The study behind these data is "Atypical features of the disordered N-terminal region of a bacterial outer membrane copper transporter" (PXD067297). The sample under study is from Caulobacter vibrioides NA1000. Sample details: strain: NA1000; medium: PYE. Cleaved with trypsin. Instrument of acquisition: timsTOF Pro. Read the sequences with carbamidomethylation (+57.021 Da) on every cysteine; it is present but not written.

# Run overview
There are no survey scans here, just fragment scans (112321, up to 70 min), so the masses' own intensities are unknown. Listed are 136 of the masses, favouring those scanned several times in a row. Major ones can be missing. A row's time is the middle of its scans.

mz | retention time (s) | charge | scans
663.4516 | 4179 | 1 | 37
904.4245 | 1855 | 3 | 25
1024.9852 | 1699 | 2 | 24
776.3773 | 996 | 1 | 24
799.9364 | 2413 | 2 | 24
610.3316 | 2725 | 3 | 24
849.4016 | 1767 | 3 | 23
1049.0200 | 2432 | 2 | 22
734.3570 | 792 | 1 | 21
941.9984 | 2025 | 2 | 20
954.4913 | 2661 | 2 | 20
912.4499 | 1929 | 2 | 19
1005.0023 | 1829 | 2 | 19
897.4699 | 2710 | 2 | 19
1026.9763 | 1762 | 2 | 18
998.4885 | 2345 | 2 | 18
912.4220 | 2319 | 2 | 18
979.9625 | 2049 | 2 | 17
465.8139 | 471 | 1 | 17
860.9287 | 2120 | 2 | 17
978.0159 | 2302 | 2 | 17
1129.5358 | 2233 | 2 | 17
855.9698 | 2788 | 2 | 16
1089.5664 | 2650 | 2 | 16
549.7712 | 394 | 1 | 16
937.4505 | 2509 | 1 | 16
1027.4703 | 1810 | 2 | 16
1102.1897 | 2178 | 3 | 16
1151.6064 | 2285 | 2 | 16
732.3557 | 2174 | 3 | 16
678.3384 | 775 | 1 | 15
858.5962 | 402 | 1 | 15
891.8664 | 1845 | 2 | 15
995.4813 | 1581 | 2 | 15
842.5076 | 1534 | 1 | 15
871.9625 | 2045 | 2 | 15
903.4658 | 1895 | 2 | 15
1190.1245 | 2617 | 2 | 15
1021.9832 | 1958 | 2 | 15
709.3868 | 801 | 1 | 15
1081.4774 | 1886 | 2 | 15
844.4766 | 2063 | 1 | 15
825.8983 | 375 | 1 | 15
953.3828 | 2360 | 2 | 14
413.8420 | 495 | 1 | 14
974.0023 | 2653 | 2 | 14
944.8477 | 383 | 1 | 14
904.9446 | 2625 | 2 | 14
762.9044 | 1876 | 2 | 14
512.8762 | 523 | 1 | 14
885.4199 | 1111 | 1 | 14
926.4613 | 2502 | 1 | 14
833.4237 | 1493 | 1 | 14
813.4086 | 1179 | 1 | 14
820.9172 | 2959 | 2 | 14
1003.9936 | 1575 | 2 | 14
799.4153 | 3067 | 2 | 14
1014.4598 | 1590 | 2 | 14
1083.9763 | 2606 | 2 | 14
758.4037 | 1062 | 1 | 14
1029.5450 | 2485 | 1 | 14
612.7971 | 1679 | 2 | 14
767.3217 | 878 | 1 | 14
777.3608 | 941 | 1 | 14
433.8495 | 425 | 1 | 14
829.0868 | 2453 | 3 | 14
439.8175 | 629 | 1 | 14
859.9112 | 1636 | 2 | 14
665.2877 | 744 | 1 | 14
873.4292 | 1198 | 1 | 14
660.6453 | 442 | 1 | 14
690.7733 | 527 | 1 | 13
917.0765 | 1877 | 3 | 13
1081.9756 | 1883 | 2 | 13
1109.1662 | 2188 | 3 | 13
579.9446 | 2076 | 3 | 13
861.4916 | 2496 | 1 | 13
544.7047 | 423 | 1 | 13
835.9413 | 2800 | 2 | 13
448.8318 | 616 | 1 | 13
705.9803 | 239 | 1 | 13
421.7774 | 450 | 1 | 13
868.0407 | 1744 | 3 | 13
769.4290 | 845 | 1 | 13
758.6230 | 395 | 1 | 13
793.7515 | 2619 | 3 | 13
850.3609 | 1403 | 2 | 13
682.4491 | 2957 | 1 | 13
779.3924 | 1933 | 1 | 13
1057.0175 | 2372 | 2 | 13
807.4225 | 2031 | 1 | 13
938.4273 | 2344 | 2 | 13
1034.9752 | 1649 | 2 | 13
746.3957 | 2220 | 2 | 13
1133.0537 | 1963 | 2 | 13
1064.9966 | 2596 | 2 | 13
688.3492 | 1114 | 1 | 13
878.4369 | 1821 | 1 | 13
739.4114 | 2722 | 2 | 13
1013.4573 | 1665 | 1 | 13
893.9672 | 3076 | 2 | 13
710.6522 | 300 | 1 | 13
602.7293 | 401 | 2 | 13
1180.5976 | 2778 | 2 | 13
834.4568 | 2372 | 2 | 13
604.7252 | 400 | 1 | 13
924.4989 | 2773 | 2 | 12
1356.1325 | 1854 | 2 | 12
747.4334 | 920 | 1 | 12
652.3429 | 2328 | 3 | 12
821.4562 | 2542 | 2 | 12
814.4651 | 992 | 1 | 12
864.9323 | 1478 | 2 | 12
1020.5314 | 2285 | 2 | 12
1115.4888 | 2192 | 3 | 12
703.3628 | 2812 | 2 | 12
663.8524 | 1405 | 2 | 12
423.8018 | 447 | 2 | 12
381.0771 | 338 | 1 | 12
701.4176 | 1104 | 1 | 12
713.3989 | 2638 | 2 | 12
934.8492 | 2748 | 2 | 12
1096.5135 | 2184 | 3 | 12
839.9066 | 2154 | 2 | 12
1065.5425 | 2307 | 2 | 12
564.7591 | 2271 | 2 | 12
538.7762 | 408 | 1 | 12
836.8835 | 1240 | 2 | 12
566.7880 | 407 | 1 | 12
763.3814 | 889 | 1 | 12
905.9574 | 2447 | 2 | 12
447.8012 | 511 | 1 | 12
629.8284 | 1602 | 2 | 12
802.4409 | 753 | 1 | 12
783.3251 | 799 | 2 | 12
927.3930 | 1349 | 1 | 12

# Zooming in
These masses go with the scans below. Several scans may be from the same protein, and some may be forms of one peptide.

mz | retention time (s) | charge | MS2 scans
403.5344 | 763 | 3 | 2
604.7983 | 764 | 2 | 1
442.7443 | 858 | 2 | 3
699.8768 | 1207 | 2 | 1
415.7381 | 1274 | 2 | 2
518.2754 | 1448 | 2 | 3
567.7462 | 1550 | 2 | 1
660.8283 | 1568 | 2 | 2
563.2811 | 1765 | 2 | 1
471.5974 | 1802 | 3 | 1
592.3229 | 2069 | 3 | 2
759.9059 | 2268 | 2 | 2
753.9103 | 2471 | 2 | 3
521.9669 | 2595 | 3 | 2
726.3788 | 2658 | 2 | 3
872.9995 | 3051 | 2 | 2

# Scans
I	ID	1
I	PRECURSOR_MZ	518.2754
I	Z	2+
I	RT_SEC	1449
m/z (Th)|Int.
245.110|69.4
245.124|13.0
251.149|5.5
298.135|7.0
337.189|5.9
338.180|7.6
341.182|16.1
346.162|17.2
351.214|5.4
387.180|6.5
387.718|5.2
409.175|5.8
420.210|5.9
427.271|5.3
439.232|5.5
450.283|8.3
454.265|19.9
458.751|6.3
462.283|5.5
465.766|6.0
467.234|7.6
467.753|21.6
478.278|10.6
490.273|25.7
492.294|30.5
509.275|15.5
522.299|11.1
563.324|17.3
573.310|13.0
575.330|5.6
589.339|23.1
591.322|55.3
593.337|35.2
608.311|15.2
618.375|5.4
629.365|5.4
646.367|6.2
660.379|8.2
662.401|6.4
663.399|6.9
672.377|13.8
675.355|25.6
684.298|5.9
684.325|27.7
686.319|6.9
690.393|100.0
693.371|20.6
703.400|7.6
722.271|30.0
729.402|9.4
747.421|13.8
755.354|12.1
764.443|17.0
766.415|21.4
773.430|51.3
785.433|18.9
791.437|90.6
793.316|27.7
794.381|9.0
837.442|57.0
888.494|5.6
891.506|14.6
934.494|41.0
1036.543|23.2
Top hit: TPAAIHVTPE
ID confidence: 99%
Assignments: y2 245.110; y3 346.162; y7 766.415; y8 837.442; y9 934.494; y9²⁺ 467.753; b4 341.182; b5 454.265; b6 591.322; b7 690.393; b8 791.437; b9 888.494; y9-H2O²⁺ 458.751; b6-H2O 573.310; b7-H2O 672.377; b8-H2O 773.430; a7 662.401; precursor-H2O²⁺ 509.275; IH internal 251.149; HVT internal 338.180; PAAIH internal 490.273

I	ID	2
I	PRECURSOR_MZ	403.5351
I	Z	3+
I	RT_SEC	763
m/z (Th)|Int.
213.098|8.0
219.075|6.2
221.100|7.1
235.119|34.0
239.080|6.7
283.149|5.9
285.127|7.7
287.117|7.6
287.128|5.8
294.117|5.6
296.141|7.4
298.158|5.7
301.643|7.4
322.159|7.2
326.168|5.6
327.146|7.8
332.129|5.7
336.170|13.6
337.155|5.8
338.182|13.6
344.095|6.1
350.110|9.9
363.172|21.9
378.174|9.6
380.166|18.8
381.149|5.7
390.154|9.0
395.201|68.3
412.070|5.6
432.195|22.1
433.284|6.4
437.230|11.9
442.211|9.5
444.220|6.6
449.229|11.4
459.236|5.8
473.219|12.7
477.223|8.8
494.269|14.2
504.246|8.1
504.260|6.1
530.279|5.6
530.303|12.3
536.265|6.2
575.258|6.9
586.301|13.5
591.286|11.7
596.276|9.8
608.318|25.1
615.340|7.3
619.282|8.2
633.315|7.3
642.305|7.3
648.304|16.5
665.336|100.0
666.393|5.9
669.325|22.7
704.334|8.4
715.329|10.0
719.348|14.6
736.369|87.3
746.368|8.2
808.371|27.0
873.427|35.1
Top hit: THPHAGNVGYR
ID confidence: 99%
Assignments: y2 338.182; y3 395.201; y4 494.269; y5 608.318; y6 665.336; y7 736.369; y8 873.427; b3 336.170; b4 473.219; b7 715.329; y3-NH3 378.174; y5-NH3 591.286; y6-NH3 648.304; y7-NH3 719.348; b2-H2O 221.100; HP internal 235.119; HAGN internal 380.166

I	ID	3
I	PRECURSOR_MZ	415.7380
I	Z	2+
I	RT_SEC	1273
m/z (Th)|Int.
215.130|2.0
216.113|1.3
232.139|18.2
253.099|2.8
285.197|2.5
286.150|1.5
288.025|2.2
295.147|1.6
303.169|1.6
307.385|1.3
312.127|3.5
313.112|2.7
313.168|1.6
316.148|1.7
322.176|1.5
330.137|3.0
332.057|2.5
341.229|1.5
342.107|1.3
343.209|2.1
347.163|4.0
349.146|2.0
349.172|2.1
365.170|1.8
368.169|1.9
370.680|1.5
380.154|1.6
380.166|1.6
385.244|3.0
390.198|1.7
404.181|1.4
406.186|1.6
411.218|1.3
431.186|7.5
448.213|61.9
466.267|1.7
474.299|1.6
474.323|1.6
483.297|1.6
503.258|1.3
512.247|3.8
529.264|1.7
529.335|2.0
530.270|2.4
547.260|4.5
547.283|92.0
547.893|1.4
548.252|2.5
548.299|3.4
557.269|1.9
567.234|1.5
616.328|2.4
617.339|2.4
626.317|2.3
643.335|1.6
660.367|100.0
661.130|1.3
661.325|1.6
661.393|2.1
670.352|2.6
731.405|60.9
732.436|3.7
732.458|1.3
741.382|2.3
Top hit: VALVTDGR
ID confidence: 99%
Assignments: y2 232.139; y3 347.163; y4 448.213; y5 547.283; y6 660.367; y7 731.405; y3-NH3 330.137; y4-NH3 431.186; y5-H2O 529.264; y6-NH3 643.335; y6-NH3²⁺ 322.176; VTD internal 316.148; ALVT internal 385.244

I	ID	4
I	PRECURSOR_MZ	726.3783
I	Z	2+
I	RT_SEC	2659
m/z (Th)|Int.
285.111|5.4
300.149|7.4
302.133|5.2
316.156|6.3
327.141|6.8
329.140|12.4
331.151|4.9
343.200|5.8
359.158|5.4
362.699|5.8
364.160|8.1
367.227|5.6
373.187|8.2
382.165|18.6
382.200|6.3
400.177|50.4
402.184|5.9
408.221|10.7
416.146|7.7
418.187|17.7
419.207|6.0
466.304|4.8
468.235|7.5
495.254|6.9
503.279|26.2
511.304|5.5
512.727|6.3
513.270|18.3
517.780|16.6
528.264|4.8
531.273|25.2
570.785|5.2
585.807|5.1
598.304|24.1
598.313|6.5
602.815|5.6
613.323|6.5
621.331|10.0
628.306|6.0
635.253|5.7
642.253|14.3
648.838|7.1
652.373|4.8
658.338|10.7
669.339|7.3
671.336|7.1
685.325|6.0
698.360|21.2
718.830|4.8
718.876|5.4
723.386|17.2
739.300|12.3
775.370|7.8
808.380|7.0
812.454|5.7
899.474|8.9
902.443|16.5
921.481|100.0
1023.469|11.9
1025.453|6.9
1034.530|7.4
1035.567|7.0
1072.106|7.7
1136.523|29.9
Top hit: STGTAIPTPFANFK
ID confidence: 90%
Assignments: y3 408.221; y6 723.386; y8 921.481; y9²⁺ 517.780; b5 418.187; b6 531.273; b4-H2O 329.140; b5-H2O 400.177; b6-H2O 513.270; a6 503.279; PTPFAN internal 628.306

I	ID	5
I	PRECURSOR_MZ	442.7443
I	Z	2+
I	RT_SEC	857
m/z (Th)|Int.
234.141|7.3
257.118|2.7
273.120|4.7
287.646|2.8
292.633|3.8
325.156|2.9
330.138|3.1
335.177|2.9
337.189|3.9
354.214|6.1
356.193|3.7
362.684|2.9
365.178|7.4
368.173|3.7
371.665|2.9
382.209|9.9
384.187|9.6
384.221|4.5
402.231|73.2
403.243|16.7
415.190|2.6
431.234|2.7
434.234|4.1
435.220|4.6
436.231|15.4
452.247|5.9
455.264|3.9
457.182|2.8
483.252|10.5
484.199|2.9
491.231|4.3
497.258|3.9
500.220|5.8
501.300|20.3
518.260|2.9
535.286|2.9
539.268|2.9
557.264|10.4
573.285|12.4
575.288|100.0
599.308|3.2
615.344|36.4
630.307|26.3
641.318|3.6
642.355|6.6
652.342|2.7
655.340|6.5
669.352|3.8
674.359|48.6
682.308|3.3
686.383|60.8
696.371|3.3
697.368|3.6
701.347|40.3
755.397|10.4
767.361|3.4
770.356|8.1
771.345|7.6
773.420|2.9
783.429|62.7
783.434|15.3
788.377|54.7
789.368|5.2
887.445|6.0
Top hit: TPANVPASK
ID confidence: 99%
Assignments: y2 234.141; y4 402.231; y5 501.300; y6 615.344; y7 686.383; y8 783.434; b4 384.187; b5 483.252; y4-H2O 384.221; y7-NH3 669.352; y7-NH3²⁺ 335.177; a4 356.193; precursor-NH3²⁺ 434.234; PANV internal 382.209

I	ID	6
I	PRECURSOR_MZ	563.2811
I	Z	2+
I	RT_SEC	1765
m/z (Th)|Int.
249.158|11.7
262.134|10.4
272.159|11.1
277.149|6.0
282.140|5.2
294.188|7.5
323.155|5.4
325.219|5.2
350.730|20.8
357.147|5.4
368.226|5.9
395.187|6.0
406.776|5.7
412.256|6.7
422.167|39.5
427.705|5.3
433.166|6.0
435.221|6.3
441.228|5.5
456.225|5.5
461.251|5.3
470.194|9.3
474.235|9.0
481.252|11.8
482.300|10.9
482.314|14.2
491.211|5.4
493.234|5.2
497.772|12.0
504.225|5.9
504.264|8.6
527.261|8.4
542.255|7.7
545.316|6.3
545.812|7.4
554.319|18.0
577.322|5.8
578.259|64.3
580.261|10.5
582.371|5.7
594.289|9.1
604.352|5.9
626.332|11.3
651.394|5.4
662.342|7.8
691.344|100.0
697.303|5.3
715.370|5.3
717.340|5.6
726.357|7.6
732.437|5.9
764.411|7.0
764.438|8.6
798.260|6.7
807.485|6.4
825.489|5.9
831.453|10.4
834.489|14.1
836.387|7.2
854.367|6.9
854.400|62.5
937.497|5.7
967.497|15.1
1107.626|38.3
Top hit: SALYLGVCDK
ID confidence: 99%
Assignments: y2 262.134; y3 422.167; y5 578.259; y6 691.344; y7 854.400; y7²⁺ 427.705; y8 967.497; b3 272.159; b4 435.221; y7-H2O 836.387

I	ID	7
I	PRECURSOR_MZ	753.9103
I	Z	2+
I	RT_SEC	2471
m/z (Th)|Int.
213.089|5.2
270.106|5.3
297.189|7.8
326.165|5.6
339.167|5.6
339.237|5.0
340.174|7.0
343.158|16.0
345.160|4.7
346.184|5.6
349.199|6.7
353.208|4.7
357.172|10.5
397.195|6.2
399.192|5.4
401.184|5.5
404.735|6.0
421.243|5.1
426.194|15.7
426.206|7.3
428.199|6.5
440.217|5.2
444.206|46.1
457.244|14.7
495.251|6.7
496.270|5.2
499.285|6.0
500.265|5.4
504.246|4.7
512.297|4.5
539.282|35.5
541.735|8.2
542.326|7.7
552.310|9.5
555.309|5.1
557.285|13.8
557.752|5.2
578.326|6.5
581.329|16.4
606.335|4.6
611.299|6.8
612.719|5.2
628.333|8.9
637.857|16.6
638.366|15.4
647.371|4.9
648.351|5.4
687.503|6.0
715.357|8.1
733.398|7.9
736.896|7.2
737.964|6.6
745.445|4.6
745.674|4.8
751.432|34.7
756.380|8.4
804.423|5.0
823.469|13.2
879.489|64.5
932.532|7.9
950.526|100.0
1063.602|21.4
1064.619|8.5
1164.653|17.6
Top hit: DVQTIAGAGLSLYAK
ID confidence: 90%
Assignments: y5 581.329; y7 751.432; y9 879.489; y10 950.526; y11 1063.602; y12 1164.653; b3 343.158; b4 444.206; b5 557.285; b6 628.333; b8 756.380; y13-H2O²⁺ 637.857; b4-H2O 426.194; b5-H2O 539.282; b6-NH3 611.299

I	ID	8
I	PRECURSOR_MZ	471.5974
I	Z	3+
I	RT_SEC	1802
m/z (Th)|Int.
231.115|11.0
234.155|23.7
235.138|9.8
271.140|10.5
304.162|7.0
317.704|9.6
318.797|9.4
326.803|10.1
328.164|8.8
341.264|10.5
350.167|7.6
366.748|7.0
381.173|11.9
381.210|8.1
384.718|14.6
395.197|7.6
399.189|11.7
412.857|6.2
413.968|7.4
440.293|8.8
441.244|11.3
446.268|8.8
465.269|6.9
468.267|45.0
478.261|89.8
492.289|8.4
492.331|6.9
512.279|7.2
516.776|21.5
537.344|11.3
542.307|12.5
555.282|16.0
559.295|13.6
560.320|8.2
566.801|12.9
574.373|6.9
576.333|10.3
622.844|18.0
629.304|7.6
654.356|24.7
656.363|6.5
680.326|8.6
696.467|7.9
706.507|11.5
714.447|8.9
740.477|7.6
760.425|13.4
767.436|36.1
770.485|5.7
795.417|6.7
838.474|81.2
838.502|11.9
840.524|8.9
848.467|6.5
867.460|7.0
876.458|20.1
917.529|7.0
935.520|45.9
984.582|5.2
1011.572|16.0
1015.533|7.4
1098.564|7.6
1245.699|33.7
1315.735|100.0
Top hit: PAIVRPVSDPFSK
ID confidence: 99%
Assignments: y3 381.210; y4 478.261; y6 680.326; y8 876.458; y9²⁺ 516.776; y11²⁺ 622.844; y12 1315.735; b5 537.344; b6²⁺ 317.704; b9 935.520; b9²⁺ 468.267; y9-NH3 1015.533; b9-H2O 917.529; PVSD internal 399.189; AIVR internal 440.293

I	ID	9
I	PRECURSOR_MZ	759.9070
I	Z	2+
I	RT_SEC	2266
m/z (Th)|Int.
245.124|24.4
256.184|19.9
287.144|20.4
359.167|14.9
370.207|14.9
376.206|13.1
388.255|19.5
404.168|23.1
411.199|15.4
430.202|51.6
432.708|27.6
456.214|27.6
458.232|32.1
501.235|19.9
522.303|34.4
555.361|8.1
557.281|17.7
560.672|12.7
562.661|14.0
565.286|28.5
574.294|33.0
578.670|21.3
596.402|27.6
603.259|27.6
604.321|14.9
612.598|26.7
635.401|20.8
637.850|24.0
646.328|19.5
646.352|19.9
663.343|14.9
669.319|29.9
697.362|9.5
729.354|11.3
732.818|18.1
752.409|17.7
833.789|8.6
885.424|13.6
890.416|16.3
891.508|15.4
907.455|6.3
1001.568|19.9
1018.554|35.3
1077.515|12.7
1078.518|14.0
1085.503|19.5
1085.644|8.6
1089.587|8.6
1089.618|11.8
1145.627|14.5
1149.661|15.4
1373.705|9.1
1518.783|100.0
Top hit: PFNAAQQQLFGAVK
ID confidence: 70%
Could also be: other (prob. 30%)
Assignments: y9 1018.554; y10 1089.618; y12²⁺ 637.850; b2 245.124; b3 359.167; b4 430.202; b5 501.235; b8 885.424; precursor 1518.783

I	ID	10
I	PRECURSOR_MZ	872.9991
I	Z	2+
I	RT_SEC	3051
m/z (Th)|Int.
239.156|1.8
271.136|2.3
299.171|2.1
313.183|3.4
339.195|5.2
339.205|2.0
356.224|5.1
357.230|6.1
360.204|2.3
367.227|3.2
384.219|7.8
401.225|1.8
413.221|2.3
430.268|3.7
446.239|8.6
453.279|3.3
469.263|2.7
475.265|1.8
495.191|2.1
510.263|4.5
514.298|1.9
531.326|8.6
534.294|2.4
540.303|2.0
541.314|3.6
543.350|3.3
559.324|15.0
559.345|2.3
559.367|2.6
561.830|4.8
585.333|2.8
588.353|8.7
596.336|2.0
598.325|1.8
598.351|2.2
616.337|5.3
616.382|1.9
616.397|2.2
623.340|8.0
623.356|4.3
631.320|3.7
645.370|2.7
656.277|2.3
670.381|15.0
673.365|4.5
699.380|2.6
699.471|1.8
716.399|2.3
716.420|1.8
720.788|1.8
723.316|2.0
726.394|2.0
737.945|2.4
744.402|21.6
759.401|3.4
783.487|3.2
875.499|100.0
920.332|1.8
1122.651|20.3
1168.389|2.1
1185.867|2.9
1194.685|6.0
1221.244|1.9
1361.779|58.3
Top hit: AAAGLPAAPLEIPLTPSR
ID confidence: 30%
Could also be: other (prob. 70%)
Assignments: y6 670.381; y7 783.487; y10 1122.651; y10²⁺ 561.830; y13 1361.779; y14²⁺ 737.945; b4 271.136; b5 384.219; b8 623.356; y11-H2O²⁺ 588.353; b7-H2O 534.294; AGLP internal 339.205

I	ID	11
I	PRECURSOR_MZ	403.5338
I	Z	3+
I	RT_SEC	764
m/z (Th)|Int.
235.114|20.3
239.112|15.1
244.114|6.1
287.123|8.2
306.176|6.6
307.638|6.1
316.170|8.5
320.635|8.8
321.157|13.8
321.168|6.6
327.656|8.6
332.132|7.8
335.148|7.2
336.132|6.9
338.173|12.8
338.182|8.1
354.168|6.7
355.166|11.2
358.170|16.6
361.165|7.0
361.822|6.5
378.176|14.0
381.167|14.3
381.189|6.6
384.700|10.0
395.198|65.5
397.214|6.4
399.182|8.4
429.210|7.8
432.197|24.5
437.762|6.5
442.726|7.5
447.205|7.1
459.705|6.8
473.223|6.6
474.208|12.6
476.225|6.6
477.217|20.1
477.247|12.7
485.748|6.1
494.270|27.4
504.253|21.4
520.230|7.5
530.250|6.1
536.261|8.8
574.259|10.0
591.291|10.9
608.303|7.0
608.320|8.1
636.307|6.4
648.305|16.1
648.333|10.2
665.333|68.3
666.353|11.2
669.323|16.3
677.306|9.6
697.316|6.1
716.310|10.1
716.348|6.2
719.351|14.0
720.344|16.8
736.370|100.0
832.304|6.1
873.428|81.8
The same precursor as scan 2 and at about the same time. Shared peaks include that scan's b4, y2, y3, y4, y5, y6, y7 and y8.
Top hit: THPHAGNVGYR
ID confidence: 99%
Assignments: y2 338.182; y3 395.198; y4 494.270; y5 608.320; y6 665.333; y7 736.370; y8 873.428; y9²⁺ 485.748; b2 239.112; b4 473.223; b7²⁺ 358.170; y2-NH3 321.157; y3-NH3 378.176; y4-NH3 477.247; y5-NH3 591.291; y6-NH3 648.305; y7-NH3 719.351; b7-H2O 697.316; b8-NH3²⁺ 399.182; PHAGN internal 477.217

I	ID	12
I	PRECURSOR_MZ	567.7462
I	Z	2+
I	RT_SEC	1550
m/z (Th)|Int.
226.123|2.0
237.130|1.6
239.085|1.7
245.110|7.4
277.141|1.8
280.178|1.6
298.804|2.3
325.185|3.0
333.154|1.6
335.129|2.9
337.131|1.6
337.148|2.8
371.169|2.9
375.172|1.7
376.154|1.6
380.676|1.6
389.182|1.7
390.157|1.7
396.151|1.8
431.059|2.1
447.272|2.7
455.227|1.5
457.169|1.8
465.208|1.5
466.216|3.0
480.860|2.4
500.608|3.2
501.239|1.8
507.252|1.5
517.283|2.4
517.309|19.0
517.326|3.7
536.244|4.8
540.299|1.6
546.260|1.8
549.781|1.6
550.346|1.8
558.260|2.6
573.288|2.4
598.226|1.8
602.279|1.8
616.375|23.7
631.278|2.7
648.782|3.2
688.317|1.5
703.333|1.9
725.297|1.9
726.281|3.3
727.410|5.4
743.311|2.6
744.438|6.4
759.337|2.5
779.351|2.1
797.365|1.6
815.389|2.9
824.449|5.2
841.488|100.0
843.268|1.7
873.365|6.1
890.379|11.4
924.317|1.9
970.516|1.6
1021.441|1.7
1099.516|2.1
Top hit: FQGPSANGMPE
ID confidence: 30%
Could also be: other (prob. 70%)
Assignments: y2 245.110; y3 376.154; b3 333.154; b8 759.337; b9 890.379

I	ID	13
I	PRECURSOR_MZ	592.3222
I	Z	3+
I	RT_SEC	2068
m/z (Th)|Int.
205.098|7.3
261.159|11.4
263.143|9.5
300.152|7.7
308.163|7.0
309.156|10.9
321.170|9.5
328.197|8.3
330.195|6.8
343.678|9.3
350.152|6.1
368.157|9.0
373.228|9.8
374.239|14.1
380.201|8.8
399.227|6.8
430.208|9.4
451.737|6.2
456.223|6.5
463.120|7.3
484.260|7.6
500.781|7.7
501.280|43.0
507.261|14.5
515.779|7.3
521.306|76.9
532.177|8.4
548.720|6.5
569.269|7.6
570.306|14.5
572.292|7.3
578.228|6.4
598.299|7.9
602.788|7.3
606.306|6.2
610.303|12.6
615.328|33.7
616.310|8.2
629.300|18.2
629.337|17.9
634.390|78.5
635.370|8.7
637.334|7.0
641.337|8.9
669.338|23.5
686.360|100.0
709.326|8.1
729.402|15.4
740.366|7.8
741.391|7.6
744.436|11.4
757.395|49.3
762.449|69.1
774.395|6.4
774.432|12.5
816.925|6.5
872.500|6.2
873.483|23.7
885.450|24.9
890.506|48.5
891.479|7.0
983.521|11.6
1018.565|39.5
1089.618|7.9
Top hit: GAKPFNAAQQQLFGAVK
ID confidence: 99%
Assignments: y4 374.239; y5 521.306; y5²⁺ 261.159; y6 634.390; y7 762.449; y8 890.506; y9 1018.565; b5 501.280; b6 615.328; b6²⁺ 308.163; b7 686.360; b7²⁺ 343.678; b8 757.395; b9 885.450; b10²⁺ 507.261; y8-NH3 873.483; y12-NH3²⁺ 629.337; b5-NH3 484.260; b6-NH3 598.299; b7-NH3 669.338; b8-NH3 740.366; a8 729.402; FG internal 205.098; PFNA internal 430.208; PFNAAQ internal 629.300

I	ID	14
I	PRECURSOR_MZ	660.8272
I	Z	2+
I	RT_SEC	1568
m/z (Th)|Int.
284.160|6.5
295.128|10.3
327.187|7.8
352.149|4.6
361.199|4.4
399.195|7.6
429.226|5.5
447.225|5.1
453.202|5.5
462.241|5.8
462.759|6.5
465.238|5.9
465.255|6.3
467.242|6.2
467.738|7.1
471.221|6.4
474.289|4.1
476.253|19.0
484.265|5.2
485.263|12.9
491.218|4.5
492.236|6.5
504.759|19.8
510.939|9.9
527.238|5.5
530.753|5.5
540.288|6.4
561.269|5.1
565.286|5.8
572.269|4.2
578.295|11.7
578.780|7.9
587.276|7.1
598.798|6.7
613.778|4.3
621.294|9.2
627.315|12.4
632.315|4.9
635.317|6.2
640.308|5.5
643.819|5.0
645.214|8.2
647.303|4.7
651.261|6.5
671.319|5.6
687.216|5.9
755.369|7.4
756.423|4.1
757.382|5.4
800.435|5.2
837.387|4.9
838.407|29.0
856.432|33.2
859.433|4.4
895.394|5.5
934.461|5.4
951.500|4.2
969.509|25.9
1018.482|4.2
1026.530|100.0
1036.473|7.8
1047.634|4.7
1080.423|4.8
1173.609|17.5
Top hit: RQPTGSQTLGFE
ID confidence: 99%
Assignments: y2 295.128; y3 352.149; y4 465.238; y8 838.407; b5 540.288; b6 627.315; b7 755.369; b8 856.432; b9 969.509; b9²⁺ 485.263; b10 1026.530; b11 1173.609; y4-H2O 447.225; y10-H2O 1018.482; b4-H2O 465.255; b9-H2O 951.500; b9-H2O²⁺ 476.253; b10-H2O²⁺ 504.759; b11-H2O²⁺ 578.295; b11-NH3²⁺ 578.780; PTGSQ internal 471.221; PTGSQT internal 572.269

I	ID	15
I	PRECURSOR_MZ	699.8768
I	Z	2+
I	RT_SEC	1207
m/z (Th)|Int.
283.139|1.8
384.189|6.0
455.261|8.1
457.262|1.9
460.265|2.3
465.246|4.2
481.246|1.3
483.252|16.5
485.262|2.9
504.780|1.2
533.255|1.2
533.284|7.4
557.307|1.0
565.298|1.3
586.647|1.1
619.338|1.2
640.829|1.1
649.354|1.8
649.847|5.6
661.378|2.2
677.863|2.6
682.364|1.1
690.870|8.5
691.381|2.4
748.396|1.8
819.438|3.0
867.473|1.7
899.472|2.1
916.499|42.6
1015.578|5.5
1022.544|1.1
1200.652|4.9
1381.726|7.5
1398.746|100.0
Compared with scan 5, this peptide measures about 514.26 Da heavier. Recurring here: that scan's b4 and b5. Moved by the same mass: scan 5's y4 to 916.499 (y9 here), y5 to 1015.578 (y10 here), y7 to 1200.652 (y12 here).
Top hit: TPANVPASKPGFGR
ID confidence: 99%
Assignments: y5 533.284; y6 661.378; y8 819.438; y9 916.499; y10 1015.578; y12 1200.652; y13²⁺ 649.354; b4 384.189; b5 483.252; y9-NH3 899.472; b5-H2O 465.246; a5 455.261; precursor-H2O²⁺ 690.870; precursor 1398.746; PAN internal 283.139

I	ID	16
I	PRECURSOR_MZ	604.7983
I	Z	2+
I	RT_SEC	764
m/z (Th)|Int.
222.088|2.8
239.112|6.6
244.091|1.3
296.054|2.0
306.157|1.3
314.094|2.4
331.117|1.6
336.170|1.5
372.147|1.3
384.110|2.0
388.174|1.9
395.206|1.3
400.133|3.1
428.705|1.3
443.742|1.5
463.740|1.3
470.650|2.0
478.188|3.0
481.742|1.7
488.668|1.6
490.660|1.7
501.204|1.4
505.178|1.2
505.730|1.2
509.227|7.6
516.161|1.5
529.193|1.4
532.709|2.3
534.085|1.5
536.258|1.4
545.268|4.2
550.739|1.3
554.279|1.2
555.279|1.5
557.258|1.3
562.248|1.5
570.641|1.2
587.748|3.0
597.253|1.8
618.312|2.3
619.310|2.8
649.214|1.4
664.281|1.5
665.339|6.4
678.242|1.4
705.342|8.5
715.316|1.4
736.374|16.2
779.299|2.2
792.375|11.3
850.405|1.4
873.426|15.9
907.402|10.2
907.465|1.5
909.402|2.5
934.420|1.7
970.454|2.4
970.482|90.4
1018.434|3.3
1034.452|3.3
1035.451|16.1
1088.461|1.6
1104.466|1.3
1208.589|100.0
The same neutral mass as scan 2, at another charge and at about the same time. Recurring here: scan 2's b3, b7, y3, y6, y7 and y8.
Top hit: THPHAGNVGYR
ID confidence: 99%
Assignments: y3 395.206; y6 665.339; y7 736.374; y8 873.426; y9 970.482; y10²⁺ 554.279; b2 239.112; b3 336.170; b7 715.316; y8-NH3²⁺ 428.705; b10-NH3²⁺ 509.227; precursor 1208.589; PHA internal 306.157

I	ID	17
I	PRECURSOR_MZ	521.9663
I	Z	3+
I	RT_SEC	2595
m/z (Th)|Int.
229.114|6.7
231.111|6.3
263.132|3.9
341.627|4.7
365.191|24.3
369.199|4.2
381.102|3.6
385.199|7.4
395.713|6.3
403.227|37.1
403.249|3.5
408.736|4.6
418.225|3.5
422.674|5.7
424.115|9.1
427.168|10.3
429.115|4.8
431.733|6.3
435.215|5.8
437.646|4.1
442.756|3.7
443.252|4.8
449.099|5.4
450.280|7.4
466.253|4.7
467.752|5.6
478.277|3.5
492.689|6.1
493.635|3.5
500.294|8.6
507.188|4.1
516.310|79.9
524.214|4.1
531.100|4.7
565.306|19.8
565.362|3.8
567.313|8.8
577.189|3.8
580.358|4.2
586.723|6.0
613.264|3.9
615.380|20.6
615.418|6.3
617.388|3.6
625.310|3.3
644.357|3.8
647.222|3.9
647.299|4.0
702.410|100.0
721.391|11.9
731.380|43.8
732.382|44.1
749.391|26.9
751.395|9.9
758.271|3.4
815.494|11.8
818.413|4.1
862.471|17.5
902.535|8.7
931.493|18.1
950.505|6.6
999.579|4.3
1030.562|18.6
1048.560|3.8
Top hit: LHNLSPSISVLLDR
ID confidence: 99%
Assignments: y3 403.227; y4 516.310; y5 615.380; y6 702.410; y7 815.494; y8 902.535; y9 999.579; y9²⁺ 500.294; b3 365.191; b4 478.277; b5 565.306; b7 749.391; b8 862.471; y8-H2O²⁺ 442.756; y8-NH3²⁺ 443.252; b7-H2O 731.380; b9-H2O 931.493; b9-H2O²⁺ 466.253; b10-H2O 1030.562; a4 450.280; a7 721.391

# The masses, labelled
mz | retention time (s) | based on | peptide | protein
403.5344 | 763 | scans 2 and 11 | THPHAGNVGYR | Carboxypeptidase G2 (A0A0H3C8N3)
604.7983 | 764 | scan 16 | THPHAGNVGYR | Carboxypeptidase G2 (A0A0H3C8N3)
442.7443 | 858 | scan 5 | TPANVPASK | edd
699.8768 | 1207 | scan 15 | TPANVPASKPGFGR | edd
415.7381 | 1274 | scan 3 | VALVTDGR | edd
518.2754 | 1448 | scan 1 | TPAAIHVTPE | edd
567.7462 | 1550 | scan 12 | FQGPSANGMPE (only a guess) | edd, if the peptide is right
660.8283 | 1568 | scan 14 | RQPTGSQTLGFE | PaaI-family thioesterase (A0A0H3C978)
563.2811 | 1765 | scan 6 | SALYLGVCDK | edd
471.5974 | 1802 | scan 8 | PAIVRPVSDPFSK | edd
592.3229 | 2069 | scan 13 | GAKPFNAAQQQLFGAVK | Carboxypeptidase G2 (A0A0H3C8N3)
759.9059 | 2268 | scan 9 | PFNAAQQQLFGAVK (uncertain) | Carboxypeptidase G2 (A0A0H3C8N3), if the peptide is right
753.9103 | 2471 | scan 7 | DVQTIAGAGLSLYAK | edd
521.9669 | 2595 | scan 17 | LHNLSPSISVLLDR | edd
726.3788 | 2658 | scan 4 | STGTAIPTPFANFK | PaaI-family thioesterase (A0A0H3C978)
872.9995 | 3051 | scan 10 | AAAGLPAAPLEIPLTPSR (only a guess) | Carboxypeptidase G2 (A0A0H3C8N3), if the peptide is right

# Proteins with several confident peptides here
- Scans 1, 3, 5, 6, 7, 8, 15 and 17: 8 peptides of Phosphogluconate dehydratase (edd, A0A0H3CB86). These scans cover residues 149-158, 371-385, 406-418, 489-502, 506-513, 521-530 and 568-581 of its 602 residues. Scan 12 may belong here too.
- Scans 2, 11, 13 and 16: 2 peptides of Carboxypeptidase G2 (CCNA_01677, A0A0H3C8N3). These scans cover residues 148-158 and 313-329 of its 414 residues. Scans 9 and 10 may belong here too.
- Scans 4 and 14: 2 peptides of PaaI-family thioesterase (CCNA_02188, A0A0H3C978). These scans cover residues 26-37 and 142-155 of its 157 residues.